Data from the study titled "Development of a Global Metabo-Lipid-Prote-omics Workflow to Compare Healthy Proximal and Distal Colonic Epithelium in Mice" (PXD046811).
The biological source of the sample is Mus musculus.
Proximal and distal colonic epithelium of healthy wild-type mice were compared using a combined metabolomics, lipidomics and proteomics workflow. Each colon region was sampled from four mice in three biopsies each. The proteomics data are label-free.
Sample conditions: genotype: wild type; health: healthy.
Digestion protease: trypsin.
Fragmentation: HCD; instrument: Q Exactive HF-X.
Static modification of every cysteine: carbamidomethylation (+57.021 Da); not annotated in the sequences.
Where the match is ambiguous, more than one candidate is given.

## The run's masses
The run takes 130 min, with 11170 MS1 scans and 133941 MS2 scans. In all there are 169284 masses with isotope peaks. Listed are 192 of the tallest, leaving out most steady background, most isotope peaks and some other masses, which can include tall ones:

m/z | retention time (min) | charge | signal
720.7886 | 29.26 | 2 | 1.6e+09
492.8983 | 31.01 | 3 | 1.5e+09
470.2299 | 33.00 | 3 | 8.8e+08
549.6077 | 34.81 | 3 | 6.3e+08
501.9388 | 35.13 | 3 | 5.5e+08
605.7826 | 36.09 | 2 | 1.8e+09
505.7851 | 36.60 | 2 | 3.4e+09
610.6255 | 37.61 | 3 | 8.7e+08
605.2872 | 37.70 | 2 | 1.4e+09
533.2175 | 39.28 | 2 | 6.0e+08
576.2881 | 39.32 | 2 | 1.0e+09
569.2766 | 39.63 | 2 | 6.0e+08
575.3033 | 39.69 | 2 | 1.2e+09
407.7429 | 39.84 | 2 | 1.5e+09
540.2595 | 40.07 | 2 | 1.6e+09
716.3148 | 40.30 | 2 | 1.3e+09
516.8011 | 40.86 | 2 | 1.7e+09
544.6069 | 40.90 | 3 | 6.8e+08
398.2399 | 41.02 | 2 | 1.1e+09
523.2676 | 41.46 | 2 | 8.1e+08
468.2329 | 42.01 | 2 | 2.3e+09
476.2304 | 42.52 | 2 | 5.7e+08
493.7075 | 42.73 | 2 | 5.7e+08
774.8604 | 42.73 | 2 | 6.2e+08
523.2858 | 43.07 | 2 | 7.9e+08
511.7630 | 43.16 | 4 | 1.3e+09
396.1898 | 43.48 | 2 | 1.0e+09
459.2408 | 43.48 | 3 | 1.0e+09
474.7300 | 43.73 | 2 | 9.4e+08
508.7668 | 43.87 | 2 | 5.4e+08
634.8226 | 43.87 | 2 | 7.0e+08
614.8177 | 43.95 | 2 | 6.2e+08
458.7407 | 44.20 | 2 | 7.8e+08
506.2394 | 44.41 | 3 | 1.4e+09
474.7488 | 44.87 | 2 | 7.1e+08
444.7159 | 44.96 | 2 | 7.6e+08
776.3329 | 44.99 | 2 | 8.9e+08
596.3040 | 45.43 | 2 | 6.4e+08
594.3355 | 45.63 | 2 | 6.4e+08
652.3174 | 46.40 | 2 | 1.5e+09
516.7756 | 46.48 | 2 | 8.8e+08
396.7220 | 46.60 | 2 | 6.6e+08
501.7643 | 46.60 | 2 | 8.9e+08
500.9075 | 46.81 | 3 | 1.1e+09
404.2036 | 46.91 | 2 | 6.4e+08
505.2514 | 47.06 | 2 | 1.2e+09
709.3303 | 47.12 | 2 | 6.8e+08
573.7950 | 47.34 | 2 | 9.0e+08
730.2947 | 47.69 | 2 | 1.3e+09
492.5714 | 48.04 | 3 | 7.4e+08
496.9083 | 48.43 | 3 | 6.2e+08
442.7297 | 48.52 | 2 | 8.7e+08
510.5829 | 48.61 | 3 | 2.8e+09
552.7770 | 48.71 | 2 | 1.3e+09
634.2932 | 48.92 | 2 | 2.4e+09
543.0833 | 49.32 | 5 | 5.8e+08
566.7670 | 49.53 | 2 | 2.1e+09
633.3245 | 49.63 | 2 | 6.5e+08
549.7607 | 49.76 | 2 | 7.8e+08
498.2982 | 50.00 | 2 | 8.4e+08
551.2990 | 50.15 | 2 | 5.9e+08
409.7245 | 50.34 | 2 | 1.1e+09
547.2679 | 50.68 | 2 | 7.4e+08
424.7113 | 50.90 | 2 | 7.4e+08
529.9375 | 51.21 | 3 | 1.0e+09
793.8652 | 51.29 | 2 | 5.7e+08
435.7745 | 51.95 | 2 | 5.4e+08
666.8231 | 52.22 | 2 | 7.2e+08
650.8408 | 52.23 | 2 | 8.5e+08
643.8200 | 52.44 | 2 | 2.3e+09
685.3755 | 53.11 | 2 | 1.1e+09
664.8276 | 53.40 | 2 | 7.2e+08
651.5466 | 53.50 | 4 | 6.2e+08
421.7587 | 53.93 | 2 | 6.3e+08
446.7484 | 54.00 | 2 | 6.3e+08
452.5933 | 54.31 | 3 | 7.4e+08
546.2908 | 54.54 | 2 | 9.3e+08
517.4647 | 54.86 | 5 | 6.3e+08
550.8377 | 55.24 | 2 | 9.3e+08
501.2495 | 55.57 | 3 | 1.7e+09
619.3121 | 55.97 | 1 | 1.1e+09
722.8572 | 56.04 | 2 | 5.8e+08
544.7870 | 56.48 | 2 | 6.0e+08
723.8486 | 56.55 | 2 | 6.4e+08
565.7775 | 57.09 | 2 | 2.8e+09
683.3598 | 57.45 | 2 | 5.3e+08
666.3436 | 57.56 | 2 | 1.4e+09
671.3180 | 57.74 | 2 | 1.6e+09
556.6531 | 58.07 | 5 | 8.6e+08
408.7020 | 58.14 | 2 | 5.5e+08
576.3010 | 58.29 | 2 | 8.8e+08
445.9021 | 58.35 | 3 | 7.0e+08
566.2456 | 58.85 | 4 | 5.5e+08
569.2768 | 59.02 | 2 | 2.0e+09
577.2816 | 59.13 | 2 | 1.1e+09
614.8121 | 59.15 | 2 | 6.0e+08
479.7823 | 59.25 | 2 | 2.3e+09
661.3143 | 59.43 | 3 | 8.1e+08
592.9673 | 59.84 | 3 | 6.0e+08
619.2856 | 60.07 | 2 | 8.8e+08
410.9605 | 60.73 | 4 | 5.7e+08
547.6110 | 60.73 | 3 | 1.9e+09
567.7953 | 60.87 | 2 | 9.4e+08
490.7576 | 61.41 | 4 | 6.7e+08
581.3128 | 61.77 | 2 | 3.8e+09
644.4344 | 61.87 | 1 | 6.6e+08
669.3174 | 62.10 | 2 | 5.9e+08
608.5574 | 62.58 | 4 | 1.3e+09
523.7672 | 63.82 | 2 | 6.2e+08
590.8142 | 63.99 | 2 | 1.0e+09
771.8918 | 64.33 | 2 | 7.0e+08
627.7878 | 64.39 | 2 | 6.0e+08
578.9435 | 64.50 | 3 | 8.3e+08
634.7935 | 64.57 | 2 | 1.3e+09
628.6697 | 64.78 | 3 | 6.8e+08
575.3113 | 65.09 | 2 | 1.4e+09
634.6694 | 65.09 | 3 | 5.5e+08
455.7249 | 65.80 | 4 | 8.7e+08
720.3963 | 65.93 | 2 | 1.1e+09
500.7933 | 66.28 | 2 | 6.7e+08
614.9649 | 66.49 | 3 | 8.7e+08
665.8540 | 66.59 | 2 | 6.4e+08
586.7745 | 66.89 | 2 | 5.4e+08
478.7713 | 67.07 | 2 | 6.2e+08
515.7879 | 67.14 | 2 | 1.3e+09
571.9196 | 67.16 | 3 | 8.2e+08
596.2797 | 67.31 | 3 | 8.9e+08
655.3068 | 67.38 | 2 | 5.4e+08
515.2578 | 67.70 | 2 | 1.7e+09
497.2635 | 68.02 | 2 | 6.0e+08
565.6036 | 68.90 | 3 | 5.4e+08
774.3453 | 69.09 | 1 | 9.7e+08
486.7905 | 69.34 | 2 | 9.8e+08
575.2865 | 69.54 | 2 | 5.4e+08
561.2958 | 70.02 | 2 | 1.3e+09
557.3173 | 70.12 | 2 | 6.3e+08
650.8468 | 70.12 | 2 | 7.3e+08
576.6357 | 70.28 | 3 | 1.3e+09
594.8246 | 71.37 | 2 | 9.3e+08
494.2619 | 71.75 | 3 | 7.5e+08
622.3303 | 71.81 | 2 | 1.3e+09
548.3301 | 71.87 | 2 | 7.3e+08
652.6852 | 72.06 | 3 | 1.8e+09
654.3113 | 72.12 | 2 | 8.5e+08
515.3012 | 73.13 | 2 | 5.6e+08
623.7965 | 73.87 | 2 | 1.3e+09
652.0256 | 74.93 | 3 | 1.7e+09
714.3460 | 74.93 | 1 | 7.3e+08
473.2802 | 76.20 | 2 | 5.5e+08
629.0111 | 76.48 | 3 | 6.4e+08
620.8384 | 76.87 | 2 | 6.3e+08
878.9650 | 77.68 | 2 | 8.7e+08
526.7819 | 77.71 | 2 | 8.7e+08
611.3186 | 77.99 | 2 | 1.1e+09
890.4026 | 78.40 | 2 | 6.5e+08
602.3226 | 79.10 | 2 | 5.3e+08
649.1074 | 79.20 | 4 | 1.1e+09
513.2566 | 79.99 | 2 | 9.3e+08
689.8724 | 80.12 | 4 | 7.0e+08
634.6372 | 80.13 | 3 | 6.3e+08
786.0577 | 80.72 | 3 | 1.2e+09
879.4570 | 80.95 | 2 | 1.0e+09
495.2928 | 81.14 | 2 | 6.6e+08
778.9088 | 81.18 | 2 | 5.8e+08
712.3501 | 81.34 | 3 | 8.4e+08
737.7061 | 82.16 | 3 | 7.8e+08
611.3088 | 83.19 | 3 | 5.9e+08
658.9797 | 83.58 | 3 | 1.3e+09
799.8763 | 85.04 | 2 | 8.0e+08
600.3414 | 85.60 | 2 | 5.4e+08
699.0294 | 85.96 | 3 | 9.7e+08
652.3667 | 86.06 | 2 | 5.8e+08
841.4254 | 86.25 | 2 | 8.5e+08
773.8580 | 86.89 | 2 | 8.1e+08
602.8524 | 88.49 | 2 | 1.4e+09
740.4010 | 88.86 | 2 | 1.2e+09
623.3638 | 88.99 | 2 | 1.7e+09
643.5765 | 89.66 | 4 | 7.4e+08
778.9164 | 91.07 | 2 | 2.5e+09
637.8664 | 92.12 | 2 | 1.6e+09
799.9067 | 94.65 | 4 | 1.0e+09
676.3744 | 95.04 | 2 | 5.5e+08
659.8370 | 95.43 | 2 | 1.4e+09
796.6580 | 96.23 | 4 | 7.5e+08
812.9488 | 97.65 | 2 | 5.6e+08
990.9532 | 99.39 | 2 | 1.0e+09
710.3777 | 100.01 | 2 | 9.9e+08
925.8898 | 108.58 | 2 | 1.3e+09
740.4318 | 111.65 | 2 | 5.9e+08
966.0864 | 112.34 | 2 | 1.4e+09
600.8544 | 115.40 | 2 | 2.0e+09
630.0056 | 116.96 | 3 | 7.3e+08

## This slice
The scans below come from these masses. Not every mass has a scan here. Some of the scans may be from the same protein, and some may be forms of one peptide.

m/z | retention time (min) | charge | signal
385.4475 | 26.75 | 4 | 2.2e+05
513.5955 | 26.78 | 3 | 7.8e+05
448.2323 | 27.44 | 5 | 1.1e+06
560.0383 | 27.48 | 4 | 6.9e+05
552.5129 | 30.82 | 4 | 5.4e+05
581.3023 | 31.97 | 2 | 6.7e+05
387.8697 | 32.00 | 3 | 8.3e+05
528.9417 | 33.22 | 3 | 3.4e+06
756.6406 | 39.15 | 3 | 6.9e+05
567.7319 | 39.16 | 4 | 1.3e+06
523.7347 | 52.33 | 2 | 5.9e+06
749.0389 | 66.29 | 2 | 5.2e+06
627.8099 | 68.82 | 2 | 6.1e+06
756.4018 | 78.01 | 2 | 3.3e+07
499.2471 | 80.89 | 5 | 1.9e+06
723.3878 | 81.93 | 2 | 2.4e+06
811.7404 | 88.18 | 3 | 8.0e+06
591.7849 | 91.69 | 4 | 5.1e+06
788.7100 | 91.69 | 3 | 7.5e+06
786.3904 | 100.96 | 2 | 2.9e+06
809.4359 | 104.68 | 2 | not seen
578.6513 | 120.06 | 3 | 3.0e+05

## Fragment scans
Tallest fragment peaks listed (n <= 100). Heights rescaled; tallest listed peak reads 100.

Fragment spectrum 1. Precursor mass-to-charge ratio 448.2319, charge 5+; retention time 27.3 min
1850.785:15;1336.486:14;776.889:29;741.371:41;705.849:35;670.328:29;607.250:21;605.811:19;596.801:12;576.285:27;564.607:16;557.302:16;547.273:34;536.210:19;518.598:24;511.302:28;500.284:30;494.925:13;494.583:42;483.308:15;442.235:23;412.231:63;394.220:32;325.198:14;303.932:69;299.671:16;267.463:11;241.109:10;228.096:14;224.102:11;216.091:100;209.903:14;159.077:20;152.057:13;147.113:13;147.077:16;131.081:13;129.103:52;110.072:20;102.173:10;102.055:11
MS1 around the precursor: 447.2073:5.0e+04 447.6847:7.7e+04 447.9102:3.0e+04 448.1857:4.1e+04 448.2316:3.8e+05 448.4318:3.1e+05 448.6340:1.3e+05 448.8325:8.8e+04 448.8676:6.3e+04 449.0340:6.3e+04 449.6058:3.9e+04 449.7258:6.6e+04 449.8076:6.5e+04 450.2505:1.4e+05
Proposed peptide: RPASVSSAAAEHEAREPSKEK (99%)
Protein: Interferon regulatory factor 2-binding protein 2 (Irf2bp2, E9Q1P8)
Fragment assignments: [(102.055, "immonium E"), (110.072, "immonium H"), (129.103, "y1-H2O"), (131.081, "internal AS-CO"), (147.113, "y1"), (159.077, "internal AS"), (299.671, "b6++"), (325.198, "b3"), (394.220, "b4-H2O"), (412.231, "b4"), (494.583, "y13+++"), (511.302, "b5"), (547.273, "y15+++"), (576.285, "y16+++"), (596.801, "y10-H2O++"), (605.811, "y10++"), (670.328, "y11++"), (705.849, "y12++"), (741.371, "y13++"), (776.889, "y14++")]

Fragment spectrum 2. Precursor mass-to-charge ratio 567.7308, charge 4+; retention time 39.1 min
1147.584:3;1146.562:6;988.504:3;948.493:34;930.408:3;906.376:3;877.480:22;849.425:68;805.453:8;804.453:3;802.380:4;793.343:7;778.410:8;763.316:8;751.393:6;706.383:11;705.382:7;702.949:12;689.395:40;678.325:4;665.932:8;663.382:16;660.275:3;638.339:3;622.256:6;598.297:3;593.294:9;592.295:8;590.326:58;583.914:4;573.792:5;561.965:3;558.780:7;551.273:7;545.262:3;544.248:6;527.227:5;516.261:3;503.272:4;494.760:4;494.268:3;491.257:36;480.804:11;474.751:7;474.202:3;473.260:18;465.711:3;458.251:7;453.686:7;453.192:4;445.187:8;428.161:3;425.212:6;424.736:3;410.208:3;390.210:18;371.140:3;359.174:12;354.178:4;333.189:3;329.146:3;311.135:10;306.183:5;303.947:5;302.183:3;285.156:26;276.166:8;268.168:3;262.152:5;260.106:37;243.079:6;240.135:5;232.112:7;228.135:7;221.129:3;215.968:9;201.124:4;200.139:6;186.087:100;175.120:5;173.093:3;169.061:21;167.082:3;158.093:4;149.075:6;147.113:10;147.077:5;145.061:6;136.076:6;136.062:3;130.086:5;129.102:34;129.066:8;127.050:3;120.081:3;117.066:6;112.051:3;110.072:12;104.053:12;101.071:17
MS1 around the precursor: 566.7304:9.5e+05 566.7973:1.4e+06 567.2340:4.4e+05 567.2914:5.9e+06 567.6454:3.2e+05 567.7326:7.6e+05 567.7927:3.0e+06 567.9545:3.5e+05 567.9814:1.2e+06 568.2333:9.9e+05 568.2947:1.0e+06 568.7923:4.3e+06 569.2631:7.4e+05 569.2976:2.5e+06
Proposed peptide: GSQMDSHSSGSNYHDSWETR (90%)
Protein: Zinc finger CCCH domain-containing protein 13 (Zc3h13, E9Q784)
Fragment assignments: [(101.071, "immonium Q"), (104.053, "immonium M"), (110.072, "immonium H"), (117.066, "a2"), (127.050, "b2-H2O"), (136.076, "immonium Y"), (145.061, "b2"), (158.093, "y1-NH3"), (175.120, "y1"), (276.166, "y2"), (465.711, "y7++"), (583.914, "y15+++"), (622.256, "y16+++"), (665.932, "y17+++"), (678.325, "y5"), (763.316, "y13++"), (793.343, "y6"), (930.408, "y7")]
Probably mixed in: GQVCVVTGASR, charge 2, m/z 567.29; its peaks: b2 186.087, y2 262.152, b3 285.156, y3 333.189, y4 390.210, b4 445.187, y5 491.257, y6 590.326, y7 689.395, y8 849.425, y9 948.493

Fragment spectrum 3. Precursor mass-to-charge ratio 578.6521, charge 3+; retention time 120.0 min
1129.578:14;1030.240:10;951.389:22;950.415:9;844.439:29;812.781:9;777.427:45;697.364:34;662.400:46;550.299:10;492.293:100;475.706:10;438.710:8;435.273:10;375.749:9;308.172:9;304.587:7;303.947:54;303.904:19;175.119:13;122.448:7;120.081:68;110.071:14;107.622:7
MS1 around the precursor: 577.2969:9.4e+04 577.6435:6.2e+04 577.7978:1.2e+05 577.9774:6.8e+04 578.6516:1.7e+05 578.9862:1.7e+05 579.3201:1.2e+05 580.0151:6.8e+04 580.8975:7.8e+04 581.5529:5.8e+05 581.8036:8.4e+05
Proposed peptide: VAHLEFFLDGLGFLR (99%)
Protein: Beta-1,4 N-acetylgalactosaminyltransferase 1 (B4galnt1, Q09200)
Fragment assignments: [(110.071, "immonium H"), (120.081, "immonium F"), (175.119, "y1"), (308.172, "b3"), (435.273, "y3"), (492.293, "y4"), (550.299, "b5"), (662.400, "y6"), (697.364, "b6"), (777.427, "y7"), (844.439, "b7"), (1129.578, "b10")]

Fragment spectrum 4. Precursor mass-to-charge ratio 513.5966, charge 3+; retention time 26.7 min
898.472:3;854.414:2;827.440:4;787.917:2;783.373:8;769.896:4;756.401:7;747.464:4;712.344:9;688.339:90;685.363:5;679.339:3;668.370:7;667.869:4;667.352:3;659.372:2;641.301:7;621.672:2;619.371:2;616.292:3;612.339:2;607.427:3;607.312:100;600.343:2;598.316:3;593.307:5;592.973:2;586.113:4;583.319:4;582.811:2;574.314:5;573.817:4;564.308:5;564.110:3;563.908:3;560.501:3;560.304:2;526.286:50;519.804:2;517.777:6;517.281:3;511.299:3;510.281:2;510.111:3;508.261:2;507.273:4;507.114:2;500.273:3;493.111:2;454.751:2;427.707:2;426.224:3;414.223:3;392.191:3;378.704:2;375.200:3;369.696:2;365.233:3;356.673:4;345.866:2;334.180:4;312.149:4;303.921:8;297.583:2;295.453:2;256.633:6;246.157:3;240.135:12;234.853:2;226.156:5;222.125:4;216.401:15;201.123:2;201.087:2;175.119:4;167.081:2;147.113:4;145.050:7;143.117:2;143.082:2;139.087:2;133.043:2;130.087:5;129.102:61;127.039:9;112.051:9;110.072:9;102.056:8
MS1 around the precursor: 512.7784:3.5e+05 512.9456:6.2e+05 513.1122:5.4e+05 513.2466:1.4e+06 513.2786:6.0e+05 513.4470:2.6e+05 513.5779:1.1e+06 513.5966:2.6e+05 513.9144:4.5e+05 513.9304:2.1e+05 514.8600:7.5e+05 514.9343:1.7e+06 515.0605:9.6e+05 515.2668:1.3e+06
Relative to scan 1, the neutral mass is about 698.36 Da lighter. Shared peaks include scan 1's b5. Moved by the same mass, divided by the ion's charge: that scan's y10++ to 256.633 (y4++ here), y12++ to 356.673 (y6++ here), y13++ to 392.191 (y7++ here), y14++ to 427.707 (y8++ here).
Proposed peptide: RPASVSSAAAEHEAR (99%)
Protein: Interferon regulatory factor 2-binding protein 2 (Irf2bp2, E9Q1P8)
Fragment assignments: [(102.056, "immonium E"), (110.072, "immonium H"), (175.119, "y1"), (246.157, "y2"), (256.633, "y4++"), (312.149, "y5-H2O++"), (334.180, "b7-H2O++"), (356.673, "y6++"), (369.696, "b8-H2O++"), (375.200, "y3"), (378.704, "b8++"), (392.191, "y7++"), (414.223, "b9++"), (427.707, "y8++"), (511.299, "b5"), (641.301, "y5"), (667.352, "b7-H2O"), (685.363, "b7"), (712.344, "y6"), (756.401, "b8"), (783.373, "y7"), (827.440, "b9"), (854.414, "y8"), (898.472, "b10")]

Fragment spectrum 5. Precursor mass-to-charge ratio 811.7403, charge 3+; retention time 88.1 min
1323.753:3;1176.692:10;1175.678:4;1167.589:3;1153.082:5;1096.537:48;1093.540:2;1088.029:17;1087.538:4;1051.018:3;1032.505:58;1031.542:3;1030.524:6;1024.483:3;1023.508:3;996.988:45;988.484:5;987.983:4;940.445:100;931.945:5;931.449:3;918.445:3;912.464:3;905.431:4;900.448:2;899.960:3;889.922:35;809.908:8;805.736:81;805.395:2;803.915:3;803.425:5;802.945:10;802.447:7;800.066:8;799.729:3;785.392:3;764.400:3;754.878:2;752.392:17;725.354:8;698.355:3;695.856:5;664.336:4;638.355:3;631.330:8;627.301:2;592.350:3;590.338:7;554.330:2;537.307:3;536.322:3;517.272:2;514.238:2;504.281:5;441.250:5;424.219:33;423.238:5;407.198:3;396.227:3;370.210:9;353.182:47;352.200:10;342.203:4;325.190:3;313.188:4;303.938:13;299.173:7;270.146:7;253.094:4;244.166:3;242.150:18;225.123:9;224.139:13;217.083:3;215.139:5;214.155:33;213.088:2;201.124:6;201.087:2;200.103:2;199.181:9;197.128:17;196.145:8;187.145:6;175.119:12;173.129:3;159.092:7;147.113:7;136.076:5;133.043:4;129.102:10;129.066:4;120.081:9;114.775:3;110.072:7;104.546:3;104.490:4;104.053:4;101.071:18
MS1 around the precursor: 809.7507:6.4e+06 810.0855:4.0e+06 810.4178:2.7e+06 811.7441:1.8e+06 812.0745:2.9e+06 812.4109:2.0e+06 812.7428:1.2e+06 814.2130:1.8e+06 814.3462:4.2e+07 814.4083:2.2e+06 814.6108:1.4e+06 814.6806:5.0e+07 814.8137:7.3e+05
Proposed peptide: QLQALTCDLESLRGTNESLER (99%)
Protein: Glial fibrillary acidic protein (Gfap, P03995)
Fragment assignments: [(101.071, "a1"), (133.043, "immonium C(cam)"), (173.129, "internal SL-CO"), (175.119, "y1"), (187.145, "internal LT-CO"), (197.128, "internal LT-H2O"), (200.103, "internal QA"), (201.124, "internal SL"), (214.155, "a2"), (215.139, "internal LT"), (217.083, "internal ES"), (224.139, "b2-H2O"), (225.123, "b2-NH3"), (242.150, "b2"), (313.188, "internal LQA"), (352.200, "b3-H2O"), (353.182, "b3-NH3"), (370.210, "b3"), (423.238, "b4-H2O"), (424.219, "b4-NH3"), (441.250, "b4"), (504.281, "y4"), (536.322, "b5-H2O"), (537.307, "b5-NH3"), (554.330, "b5"), (631.330, "y11++"), (638.355, "b6-NH3"), (695.856, "y12++"), (752.392, "y13++"), (805.736, "precursor-H2O+++"), (809.908, "y14++"), (889.922, "y15++"), (905.431, "y8"), (931.449, "y16-H2O++"), (931.945, "y16-H2O++ 13C"), (940.445, "y16++"), (987.983, "y17-H2O++"), (988.484, "y17-NH3++"), (996.988, "y17++"), (1023.508, "y18-H2O++"), (1032.505, "y18++"), (1087.538, "y19-H2O++"), (1088.029, "y19-NH3++"), (1096.537, "y19++"), (1153.082, "y20++")]

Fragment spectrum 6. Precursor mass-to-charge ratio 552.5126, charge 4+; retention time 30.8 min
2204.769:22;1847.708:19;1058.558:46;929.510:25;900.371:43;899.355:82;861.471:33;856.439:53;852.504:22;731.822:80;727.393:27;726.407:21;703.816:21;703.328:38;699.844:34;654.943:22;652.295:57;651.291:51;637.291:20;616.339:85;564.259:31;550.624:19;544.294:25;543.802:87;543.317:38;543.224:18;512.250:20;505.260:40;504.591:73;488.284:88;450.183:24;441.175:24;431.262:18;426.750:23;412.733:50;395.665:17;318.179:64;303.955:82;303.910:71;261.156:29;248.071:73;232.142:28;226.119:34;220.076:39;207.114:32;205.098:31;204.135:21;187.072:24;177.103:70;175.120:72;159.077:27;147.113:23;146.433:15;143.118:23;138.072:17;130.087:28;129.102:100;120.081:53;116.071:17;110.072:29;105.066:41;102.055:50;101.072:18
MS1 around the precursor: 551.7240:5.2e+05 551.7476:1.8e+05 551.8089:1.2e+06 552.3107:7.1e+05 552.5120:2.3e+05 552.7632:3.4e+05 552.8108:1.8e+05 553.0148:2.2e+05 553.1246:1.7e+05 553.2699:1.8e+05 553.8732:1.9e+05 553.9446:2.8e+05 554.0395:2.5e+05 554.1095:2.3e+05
Proposed peptide: CSSCKRPITGGSGGGEGAGLGGGK (90%)
Protein: Four and a half LIM domains protein 3 (Fhl3, Q9R059)
Fragment assignments: [(102.055, "immonium E"), (129.102, "y1-H2O"), (130.087, "y1-NH3"), (147.113, "y1"), (204.135, "y2"), (220.076, "a2"), (248.071, "b2"), (261.156, "y3"), (318.179, "y4"), (431.262, "y5"), (488.284, "y6"), (616.339, "y8"), (637.291, "b12-H2O++")]

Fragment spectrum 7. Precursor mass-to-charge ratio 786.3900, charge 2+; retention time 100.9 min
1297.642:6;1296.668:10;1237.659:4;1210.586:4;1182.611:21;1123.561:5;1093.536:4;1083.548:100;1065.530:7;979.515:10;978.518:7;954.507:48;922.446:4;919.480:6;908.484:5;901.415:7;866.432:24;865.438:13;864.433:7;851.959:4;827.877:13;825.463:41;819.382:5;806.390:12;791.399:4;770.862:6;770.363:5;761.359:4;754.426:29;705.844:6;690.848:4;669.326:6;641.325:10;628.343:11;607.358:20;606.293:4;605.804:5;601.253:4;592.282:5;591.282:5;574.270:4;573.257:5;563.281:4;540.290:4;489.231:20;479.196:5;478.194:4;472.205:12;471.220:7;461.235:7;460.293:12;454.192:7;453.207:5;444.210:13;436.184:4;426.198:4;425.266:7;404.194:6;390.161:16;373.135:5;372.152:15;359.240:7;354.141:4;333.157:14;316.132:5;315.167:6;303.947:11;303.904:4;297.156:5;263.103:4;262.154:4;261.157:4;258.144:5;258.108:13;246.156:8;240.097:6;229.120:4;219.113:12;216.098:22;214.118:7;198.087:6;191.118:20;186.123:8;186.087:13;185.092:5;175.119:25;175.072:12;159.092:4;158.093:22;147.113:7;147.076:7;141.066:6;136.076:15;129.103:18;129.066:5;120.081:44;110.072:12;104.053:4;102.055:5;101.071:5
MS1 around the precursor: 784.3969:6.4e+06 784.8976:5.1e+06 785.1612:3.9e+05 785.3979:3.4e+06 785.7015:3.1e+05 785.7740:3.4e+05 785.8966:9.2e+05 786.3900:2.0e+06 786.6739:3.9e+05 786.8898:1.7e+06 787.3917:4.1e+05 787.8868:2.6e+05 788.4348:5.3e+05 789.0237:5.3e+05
Proposed peptide: SSTNVEEAFFTLAR (99%)
Protein: Ras-related protein Rab-8B (Rab8b, P61028)
Fragment assignments: [(102.055, "immonium E"), (120.081, "immonium F"), (147.076, "a2"), (158.093, "y1-NH3"), (175.072, "b2"), (175.119, "y1"), (186.123, "internal NV-CO"), (191.118, "internal AF-CO"), (198.087, "internal TN-H2O"), (214.118, "internal NV"), (216.098, "internal TN"), (219.113, "internal AF"), (229.120, "internal VE"), (246.156, "y2"), (258.108, "b3-H2O"), (297.156, "internal TNV-H2O"), (315.167, "internal TNV"), (359.240, "y3"), (372.152, "b4-H2O"), (373.135, "b4-NH3"), (390.161, "b4"), (444.210, "internal TNVE"), (460.293, "y4"), (461.235, "a5"), (471.220, "b5-H2O"), (472.205, "b5-NH3"), (489.231, "b5"), (601.253, "b6-NH3"), (607.358, "y5"), (690.848, "y12-NH3++"), (754.426, "y6"), (825.463, "y7"), (954.507, "y8"), (1065.530, "y9-H2O"), (1083.548, "y9"), (1182.611, "y10"), (1296.668, "y11")]

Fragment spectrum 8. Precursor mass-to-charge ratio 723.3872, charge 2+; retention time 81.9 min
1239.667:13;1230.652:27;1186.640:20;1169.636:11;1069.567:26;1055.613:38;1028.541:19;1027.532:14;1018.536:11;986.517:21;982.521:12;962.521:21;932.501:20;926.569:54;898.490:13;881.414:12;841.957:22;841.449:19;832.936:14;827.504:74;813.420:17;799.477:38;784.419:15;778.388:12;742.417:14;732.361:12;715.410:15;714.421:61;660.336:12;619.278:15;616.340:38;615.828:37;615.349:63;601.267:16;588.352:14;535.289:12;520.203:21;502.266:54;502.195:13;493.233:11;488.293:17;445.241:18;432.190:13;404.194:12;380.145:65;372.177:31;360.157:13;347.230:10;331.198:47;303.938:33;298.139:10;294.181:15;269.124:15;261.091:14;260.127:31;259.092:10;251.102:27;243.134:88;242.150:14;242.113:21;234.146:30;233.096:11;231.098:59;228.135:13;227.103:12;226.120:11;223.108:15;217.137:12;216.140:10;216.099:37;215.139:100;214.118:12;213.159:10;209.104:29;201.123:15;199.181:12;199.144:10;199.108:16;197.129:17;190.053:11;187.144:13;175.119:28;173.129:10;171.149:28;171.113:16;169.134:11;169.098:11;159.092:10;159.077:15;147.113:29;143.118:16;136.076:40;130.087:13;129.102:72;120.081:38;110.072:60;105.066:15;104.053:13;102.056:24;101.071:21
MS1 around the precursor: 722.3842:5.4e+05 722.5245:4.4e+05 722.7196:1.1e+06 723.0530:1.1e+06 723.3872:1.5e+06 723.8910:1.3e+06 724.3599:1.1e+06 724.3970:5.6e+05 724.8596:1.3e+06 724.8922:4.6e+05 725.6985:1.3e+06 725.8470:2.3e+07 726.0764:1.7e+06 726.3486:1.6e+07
Proposed peptide: TGTMEVLVLGNPSK (99%)
Protein: Interferon-inducible protein AIM2 (Aim2, Q91VJ1)
Fragment assignments: [(102.056, "immonium E"), (104.053, "immonium M"), (129.102, "y1-H2O"), (130.087, "y1-NH3"), (147.113, "y1"), (159.077, "b2"), (234.146, "y2"), (242.113, "b3-H2O"), (260.127, "b3"), (269.124, "internal GNP"), (331.198, "y3"), (360.157, "internal MEV"), (445.241, "y4"), (502.195, "b5-H2O"), (502.266, "y5"), (520.203, "b5"), (601.267, "b6-H2O"), (615.349, "y6"), (619.278, "b6"), (714.421, "y7"), (732.361, "b7"), (813.420, "b8-H2O"), (827.504, "y8"), (926.569, "y9"), (1055.613, "y10"), (1169.636, "y11-NH3"), (1186.640, "y11")]

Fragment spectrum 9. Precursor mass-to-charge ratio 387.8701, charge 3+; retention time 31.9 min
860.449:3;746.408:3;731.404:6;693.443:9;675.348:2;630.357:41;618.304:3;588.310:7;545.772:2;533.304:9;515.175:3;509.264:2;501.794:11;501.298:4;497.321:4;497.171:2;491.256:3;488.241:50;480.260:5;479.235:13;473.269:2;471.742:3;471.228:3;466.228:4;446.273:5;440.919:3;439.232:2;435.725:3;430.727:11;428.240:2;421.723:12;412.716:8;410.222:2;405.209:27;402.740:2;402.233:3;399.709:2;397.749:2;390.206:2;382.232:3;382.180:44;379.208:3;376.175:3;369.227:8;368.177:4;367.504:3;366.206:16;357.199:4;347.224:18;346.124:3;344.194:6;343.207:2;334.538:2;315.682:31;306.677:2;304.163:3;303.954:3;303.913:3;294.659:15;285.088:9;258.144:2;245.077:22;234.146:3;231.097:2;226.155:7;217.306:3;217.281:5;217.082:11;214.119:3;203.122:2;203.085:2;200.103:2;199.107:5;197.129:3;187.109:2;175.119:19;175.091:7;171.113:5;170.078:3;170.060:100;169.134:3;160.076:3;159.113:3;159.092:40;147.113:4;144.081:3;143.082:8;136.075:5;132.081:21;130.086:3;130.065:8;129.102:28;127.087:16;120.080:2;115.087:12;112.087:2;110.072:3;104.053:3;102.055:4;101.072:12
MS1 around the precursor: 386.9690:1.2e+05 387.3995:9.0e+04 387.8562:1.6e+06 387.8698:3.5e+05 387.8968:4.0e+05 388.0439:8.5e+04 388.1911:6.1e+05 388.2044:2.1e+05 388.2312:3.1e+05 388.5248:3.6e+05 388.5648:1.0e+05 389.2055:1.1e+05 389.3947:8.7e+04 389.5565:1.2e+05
Proposed peptide: TTVETKEPEK (95%)
Protein: Rab GDP dissociation inhibitor beta (Gdi2, Q61598)
Fragment assignments: [(102.055, "immonium E"), (129.102, "y1-H2O"), (130.086, "y1-NH3"), (147.113, "y1"), (187.109, "y3++"), (258.144, "y2-H2O"), (306.677, "y5-H2O++"), (315.682, "y5++"), (357.199, "y6-H2O++"), (366.206, "y6++"), (421.723, "y7-H2O++"), (430.727, "y7++"), (471.742, "y8-NH3++"), (480.260, "y8++"), (630.357, "y5"), (731.404, "y6"), (860.449, "y7")]

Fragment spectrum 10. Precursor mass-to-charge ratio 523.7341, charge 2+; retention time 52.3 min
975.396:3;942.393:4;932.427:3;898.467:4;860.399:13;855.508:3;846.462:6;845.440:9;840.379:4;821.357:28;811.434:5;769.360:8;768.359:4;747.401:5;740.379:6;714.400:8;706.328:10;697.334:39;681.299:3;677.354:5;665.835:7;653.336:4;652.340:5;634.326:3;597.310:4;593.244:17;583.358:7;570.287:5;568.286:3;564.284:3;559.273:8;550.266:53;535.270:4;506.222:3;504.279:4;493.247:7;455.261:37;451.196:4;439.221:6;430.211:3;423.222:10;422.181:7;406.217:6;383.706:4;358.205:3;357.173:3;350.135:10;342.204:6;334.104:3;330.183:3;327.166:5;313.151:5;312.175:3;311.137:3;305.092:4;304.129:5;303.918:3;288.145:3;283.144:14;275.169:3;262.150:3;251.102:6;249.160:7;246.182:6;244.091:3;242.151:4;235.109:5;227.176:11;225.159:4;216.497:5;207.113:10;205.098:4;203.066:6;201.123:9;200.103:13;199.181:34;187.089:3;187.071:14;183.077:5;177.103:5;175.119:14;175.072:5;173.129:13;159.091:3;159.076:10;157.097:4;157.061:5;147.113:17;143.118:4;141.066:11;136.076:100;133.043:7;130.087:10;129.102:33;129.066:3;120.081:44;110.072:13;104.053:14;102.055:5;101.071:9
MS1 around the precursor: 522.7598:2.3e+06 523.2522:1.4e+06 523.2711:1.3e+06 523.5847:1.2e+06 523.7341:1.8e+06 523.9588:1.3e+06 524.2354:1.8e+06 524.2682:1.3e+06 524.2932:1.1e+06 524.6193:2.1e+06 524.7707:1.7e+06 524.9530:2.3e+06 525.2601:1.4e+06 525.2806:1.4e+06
Proposed peptide: ADYFGSCVK (99%)
Protein: LIM domain-containing protein 1 (Limd1, Q9QXD8)
Fragment assignments: [(120.081, "immonium F"), (129.102, "y1-H2O"), (130.087, "y1-NH3"), (133.043, "immonium C(cam)"), (136.076, "immonium Y"), (147.113, "y1"), (159.076, "a2"), (187.071, "b2"), (246.182, "y2"), (305.092, "internal GSC"), (350.135, "b3"), (406.217, "y3"), (493.247, "y4"), (550.266, "y5"), (697.334, "y6"), (860.399, "y7")]

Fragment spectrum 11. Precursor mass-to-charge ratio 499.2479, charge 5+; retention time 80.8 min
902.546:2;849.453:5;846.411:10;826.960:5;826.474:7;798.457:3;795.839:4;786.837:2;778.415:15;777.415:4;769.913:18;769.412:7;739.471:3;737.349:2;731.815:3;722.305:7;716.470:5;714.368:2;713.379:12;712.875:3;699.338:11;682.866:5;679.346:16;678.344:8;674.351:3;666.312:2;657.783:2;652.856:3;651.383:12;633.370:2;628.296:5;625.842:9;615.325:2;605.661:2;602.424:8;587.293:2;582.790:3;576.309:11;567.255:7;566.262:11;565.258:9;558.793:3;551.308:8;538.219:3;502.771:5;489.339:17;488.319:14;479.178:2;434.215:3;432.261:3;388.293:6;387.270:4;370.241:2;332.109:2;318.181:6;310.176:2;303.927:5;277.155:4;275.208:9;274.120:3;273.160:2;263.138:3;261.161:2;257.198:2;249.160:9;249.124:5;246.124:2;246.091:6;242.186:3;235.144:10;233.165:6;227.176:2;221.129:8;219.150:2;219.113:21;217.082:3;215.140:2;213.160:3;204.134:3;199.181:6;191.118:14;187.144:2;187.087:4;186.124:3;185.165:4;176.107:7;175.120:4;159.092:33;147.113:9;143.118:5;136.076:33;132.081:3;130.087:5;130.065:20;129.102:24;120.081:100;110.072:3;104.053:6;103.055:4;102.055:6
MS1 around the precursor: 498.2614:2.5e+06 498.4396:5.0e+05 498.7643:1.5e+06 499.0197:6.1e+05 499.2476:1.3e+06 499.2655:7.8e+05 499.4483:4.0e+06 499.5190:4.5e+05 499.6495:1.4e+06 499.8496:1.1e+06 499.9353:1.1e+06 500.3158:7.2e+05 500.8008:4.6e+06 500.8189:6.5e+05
Proposed peptide: FTDDDKTDHLSWEWNLTIKK (99%)
Protein: Rho GDP-dissociation inhibitor 1 (Arhgdia, Q99PT1)
Fragment assignments: [(102.055, "immonium E"), (110.072, "immonium H"), (120.081, "immonium F"), (129.102, "y1-H2O"), (130.087, "y1-NH3"), (147.113, "y1"), (159.092, "immonium W"), (221.129, "a2"), (249.124, "b2"), (257.198, "y2-H2O"), (275.208, "y2"), (332.109, "internal TDD"), (388.293, "y3"), (479.178, "b4"), (489.339, "y4"), (538.219, "b9++"), (602.424, "y5"), (652.856, "y10++"), (716.470, "y6"), (722.305, "b6"), (769.412, "y12-NH3++"), (786.837, "b13-H2O++"), (795.839, "b13++"), (902.546, "y7")]
Probably mixed in: FAVLMQMR, charge 2, m/z 498.26; its peaks: y1 175.120, b2 219.113, b3 318.181, y4 565.258, y5 678.344, y6 777.415

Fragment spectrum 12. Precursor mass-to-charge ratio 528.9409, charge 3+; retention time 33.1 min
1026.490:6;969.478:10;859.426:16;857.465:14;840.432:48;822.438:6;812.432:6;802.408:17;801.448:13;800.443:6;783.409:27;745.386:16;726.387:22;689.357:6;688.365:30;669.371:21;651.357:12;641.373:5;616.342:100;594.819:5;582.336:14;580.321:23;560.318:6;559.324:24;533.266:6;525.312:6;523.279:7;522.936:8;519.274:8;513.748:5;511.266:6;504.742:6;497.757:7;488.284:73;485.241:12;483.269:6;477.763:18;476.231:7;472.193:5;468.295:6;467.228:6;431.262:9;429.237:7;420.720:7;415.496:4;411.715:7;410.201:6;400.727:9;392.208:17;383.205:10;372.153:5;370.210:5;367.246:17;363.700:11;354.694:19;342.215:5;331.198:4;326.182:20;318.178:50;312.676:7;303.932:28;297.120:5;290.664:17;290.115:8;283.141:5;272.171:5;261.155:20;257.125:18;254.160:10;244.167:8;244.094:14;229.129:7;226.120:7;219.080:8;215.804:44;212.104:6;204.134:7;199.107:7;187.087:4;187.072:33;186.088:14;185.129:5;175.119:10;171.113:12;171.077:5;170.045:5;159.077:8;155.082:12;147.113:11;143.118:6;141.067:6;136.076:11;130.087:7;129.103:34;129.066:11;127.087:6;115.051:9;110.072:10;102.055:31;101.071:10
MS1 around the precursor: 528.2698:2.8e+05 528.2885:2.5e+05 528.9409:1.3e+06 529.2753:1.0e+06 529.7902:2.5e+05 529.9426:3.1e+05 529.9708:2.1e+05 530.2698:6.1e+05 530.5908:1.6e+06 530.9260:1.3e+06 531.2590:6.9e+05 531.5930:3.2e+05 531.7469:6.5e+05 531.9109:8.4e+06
Compared with scan 6, this peptide measures about 622.22 Da lighter. Shared peaks include scan 6's y1, y2, y3, y4, y5, y6 and y8.
Proposed peptide: RPITGGSGGGEGAGLGGGK (99%)
Protein: Four and a half LIM domains protein 3 (Fhl3, Q9R059)
Fragment assignments: [(101.071, "internal GA-CO"), (102.055, "immonium E"), (115.051, "internal GG"), (129.066, "internal GA"), (129.103, "y1-H2O"), (130.087, "y1-NH3"), (141.067, "internal TG-H2O"), (143.118, "internal GL-CO"), (147.113, "y1"), (159.077, "internal TG"), (171.113, "internal GL"), (175.119, "b3-H2O++"), (186.088, "internal GAG"), (187.072, "internal GE"), (204.134, "y2"), (244.094, "internal GGE"), (254.160, "b2"), (261.155, "y3"), (318.178, "y4"), (326.182, "b7-H2O++"), (354.694, "b8-H2O++"), (363.700, "b8++"), (367.246, "b3"), (383.205, "b9-H2O++"), (392.208, "b9++"), (411.715, "b10-H2O++"), (420.720, "b10++"), (431.262, "y5"), (468.295, "b4"), (476.231, "b11-H2O++"), (485.241, "b11++"), (488.284, "y6"), (504.742, "b12-H2O++"), (513.748, "b12++"), (522.936, "precursor-H2O+++"), (525.312, "b5"), (559.324, "y7"), (582.336, "b6"), (616.342, "y8"), (641.373, "a7"), (651.357, "b7-H2O"), (669.371, "b7"), (726.387, "b8"), (745.386, "y9"), (783.409, "b9"), (802.408, "y10"), (840.432, "b10"), (859.426, "y11"), (969.478, "b11"), (1026.490, "b12")]

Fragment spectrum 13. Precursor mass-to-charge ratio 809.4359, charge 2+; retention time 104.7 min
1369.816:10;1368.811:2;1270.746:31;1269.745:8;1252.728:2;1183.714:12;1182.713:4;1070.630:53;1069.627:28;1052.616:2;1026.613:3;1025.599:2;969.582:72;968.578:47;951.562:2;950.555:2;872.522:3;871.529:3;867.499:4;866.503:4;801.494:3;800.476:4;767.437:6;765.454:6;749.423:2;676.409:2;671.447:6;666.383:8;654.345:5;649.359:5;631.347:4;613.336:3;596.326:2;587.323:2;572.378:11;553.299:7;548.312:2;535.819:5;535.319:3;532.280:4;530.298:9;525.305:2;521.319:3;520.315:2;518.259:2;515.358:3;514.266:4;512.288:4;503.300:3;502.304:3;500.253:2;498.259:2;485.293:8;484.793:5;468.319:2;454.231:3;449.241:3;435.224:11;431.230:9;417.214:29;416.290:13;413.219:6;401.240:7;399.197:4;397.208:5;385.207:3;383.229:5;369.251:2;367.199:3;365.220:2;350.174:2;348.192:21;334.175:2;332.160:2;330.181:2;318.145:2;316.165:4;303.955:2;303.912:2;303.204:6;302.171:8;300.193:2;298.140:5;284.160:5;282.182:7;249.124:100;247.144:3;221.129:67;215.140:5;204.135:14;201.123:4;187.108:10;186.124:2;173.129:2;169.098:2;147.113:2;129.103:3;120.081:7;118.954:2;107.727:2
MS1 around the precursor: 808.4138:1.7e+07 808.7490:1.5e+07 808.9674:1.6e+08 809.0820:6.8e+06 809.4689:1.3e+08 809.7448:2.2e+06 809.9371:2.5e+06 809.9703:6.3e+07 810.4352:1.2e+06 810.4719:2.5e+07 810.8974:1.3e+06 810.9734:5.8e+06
Proposed peptide: unidentified

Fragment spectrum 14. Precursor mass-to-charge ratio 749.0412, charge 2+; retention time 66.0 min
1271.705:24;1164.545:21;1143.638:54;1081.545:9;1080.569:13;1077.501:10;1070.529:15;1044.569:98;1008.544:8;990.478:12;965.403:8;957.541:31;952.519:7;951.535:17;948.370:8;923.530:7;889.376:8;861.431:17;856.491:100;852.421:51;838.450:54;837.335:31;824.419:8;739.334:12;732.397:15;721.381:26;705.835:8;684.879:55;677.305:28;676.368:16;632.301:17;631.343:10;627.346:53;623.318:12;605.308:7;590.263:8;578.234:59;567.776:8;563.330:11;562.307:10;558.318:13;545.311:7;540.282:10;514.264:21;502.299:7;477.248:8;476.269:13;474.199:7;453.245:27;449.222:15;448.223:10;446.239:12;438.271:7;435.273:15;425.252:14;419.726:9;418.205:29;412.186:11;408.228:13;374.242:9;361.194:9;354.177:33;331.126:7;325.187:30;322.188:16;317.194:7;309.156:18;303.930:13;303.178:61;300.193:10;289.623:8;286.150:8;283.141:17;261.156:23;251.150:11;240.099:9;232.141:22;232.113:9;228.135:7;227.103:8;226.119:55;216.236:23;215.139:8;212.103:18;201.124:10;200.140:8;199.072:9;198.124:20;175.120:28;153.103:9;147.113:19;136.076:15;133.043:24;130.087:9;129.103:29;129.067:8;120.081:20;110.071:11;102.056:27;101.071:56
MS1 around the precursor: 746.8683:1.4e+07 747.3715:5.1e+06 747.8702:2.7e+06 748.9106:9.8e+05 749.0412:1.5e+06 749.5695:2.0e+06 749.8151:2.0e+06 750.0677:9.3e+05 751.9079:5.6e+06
Proposed peptide: unassigned
A peptide near this m/z would explain some peaks: IREDLPNLESSEETEQINK, charge 3, m/z 748.71; its peaks: y1 147.113, y2 261.156, y3 374.242, y4 502.299, b4 514.264, b5 627.346, y5 631.343, y7 861.431, y8 990.478, y9 1077.501, b9 1080.569, y10 1164.545

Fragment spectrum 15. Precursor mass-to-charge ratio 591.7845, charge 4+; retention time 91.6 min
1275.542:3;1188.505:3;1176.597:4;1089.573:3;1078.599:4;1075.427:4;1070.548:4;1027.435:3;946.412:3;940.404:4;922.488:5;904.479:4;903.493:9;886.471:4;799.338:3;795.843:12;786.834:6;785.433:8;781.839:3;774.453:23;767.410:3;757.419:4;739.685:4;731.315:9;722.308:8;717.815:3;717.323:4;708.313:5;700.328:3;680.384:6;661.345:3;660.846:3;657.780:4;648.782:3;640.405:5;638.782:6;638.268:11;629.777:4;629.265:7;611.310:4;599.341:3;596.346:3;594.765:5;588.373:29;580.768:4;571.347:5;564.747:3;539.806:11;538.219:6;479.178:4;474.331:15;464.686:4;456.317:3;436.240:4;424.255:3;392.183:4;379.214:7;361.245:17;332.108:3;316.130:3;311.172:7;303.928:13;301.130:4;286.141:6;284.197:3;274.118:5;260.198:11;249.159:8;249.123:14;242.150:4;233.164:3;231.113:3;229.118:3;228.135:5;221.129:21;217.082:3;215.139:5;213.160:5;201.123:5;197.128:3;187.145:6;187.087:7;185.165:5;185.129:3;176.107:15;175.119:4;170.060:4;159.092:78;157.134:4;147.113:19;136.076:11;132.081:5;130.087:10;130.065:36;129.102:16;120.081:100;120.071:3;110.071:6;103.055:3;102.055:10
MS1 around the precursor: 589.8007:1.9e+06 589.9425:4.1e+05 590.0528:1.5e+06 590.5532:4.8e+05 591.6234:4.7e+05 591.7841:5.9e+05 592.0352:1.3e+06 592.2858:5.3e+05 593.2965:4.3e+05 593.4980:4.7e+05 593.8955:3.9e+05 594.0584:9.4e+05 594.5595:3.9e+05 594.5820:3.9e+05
Against scan 11, this peptide measures about 128.09 Da lighter. Shared peaks include that scan's b2, b4, b6, b9++, b13++ and y1. Shifted by that mass: scan 11's y3 to 260.198 (y2 here), y4 to 361.245 (y3 here), y5 to 474.331 (y4 here), y6 to 588.373 (y5 here), y7 to 774.453 (y6 here).
Proposed peptide: FTDDDKTDHLSWEWNLTIK (99%)
Protein: Rho GDP-dissociation inhibitor 1 (Arhgdia, Q99PT1)
Fragment assignments: [(102.055, "immonium E"), (110.071, "immonium H"), (120.081, "immonium F"), (129.102, "y1-H2O"), (130.087, "y1-NH3"), (147.113, "y1"), (159.092, "immonium W"), (187.145, "internal LT-CO"), (197.128, "internal LT-H2O"), (201.123, "internal LS"), (215.139, "internal LT"), (217.082, "internal TD"), (221.129, "a2"), (228.135, "internal NL"), (231.113, "b2-H2O"), (249.123, "b2"), (260.198, "y2"), (274.118, "internal SW"), (301.130, "internal WN"), (316.130, "internal WE"), (332.108, "internal TDD"), (361.245, "y3"), (379.214, "y6-NH3++"), (456.317, "y4-H2O"), (474.331, "y4"), (479.178, "b4"), (538.219, "b9++"), (571.347, "y5-NH3"), (588.373, "y5"), (594.765, "b10++"), (629.265, "b11-H2O++"), (629.777, "b11-NH3++"), (638.268, "b11++"), (722.308, "b6"), (731.315, "b12++"), (739.685, "y18+++"), (757.419, "y6-NH3"), (774.453, "y6"), (786.834, "b13-H2O++"), (795.843, "b13++"), (886.471, "y7-NH3"), (903.493, "y7"), (1075.427, "b9"), (1089.573, "y8"), (1176.597, "y9"), (1188.505, "b10"), (1275.542, "b11")]

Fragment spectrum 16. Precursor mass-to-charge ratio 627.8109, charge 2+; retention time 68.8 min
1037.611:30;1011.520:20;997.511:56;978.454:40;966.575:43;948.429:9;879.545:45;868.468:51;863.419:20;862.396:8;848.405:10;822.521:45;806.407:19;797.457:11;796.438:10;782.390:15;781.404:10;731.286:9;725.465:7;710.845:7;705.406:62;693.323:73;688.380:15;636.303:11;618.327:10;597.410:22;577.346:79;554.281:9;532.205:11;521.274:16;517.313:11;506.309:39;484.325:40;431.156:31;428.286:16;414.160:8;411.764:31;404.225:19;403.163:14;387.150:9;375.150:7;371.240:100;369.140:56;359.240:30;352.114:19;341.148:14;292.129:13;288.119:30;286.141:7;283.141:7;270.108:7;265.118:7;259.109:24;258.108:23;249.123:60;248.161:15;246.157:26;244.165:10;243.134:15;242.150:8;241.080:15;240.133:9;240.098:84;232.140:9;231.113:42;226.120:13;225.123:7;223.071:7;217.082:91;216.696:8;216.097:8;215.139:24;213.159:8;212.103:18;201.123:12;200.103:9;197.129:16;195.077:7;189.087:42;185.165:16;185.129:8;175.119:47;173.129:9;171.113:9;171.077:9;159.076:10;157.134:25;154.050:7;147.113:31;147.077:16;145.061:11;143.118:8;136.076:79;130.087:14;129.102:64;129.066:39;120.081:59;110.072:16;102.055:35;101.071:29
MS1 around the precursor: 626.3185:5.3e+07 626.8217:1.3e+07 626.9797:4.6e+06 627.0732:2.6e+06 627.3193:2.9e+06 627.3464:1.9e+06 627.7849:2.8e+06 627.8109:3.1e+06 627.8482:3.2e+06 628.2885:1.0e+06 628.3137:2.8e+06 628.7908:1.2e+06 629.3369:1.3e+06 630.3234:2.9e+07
Proposed peptide: EQEYQAFLAR (99%)
Protein: Beta-1,4 N-acetylgalactosaminyltransferase 1 (B4galnt1, Q09200)
Fragment assignments: [(101.071, "immonium Q"), (102.055, "a1"), (120.081, "immonium F"), (136.076, "immonium Y"), (175.119, "y1"), (240.098, "b2-H2O"), (241.080, "b2-NH3"), (246.157, "y2"), (258.108, "b2"), (359.240, "y3"), (369.140, "b3-H2O"), (387.150, "b3"), (506.309, "y4"), (532.205, "b4-H2O"), (554.281, "y9-H2O++"), (577.346, "y5"), (688.380, "y6-NH3"), (705.406, "y6"), (868.468, "y7"), (997.511, "y8")]
Probably mixed in: SEASGPQLLPVR, charge 2, m/z 627.35; its peaks: b2 217.082, b3 288.119, y3 371.240, b4 375.150, y4 484.325, y5 597.410, y6 725.465, y7 822.521, y8 879.545, y9 966.575, y10 1037.611

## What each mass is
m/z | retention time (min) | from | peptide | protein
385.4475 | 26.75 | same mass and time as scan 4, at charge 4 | RPASVSSAAAEHEAR | Irf2bp2
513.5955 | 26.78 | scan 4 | RPASVSSAAAEHEAR | Irf2bp2
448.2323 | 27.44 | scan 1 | RPASVSSAAAEHEAREPSKEK | Irf2bp2
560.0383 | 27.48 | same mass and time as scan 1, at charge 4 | RPASVSSAAAEHEAREPSKEK | Irf2bp2
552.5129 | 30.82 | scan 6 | CSSCKRPITGGSGGGEGAGLGGGK | Fhl3
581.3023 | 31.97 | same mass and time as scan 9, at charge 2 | TTVETKEPEK | Gdi2
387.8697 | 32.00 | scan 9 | TTVETKEPEK | Gdi2
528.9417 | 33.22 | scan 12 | RPITGGSGGGEGAGLGGGK | Fhl3
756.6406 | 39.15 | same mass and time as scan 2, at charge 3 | GSQMDSHSSGSNYHDSWETR | Zc3h13
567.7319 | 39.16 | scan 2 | GSQMDSHSSGSNYHDSWETR | Zc3h13
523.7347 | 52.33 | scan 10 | ADYFGSCVK | Limd1
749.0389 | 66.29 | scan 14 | unlabelled | -
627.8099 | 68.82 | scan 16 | EQEYQAFLAR | B4galnt1
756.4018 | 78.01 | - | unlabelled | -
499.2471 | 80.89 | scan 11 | FTDDDKTDHLSWEWNLTIKK | Arhgdia
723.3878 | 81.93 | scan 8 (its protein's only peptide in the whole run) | TGTMEVLVLGNPSK | Aim2 (rests on one peptide)
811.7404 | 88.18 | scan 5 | QLQALTCDLESLRGTNESLER | Gfap
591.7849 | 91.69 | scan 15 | FTDDDKTDHLSWEWNLTIK | Arhgdia
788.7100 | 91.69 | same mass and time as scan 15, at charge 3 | FTDDDKTDHLSWEWNLTIK | Arhgdia
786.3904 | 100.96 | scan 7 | SSTNVEEAFFTLAR | Rab8b
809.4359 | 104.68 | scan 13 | unlabelled | -
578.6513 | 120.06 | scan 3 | VAHLEFFLDGLGFLR | B4galnt1

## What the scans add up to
- Scans 1 and 4: 2 peptides of Interferon regulatory factor 2-binding protein 2 (Irf2bp2, E9Q1P8). These scans cover residues 223-243 of its 570 residues.
- Scans 3 and 16: 2 peptides of Beta-1,4 N-acetylgalactosaminyltransferase 1 (B4galnt1, Q09200). These scans cover residues 119-128 and 458-472 of its 533 residues.
- Scans 6 and 12: 2 peptides of Four and a half LIM domains protein 3 (Fhl3, Q9R059). These scans cover residues 221-244 of its 289 residues.
- Scans 11 and 15: 2 peptides of Rho GDP-dissociation inhibitor 1 (Arhgdia, Q99PT1). These scans cover residues 181-200 of its 204 residues.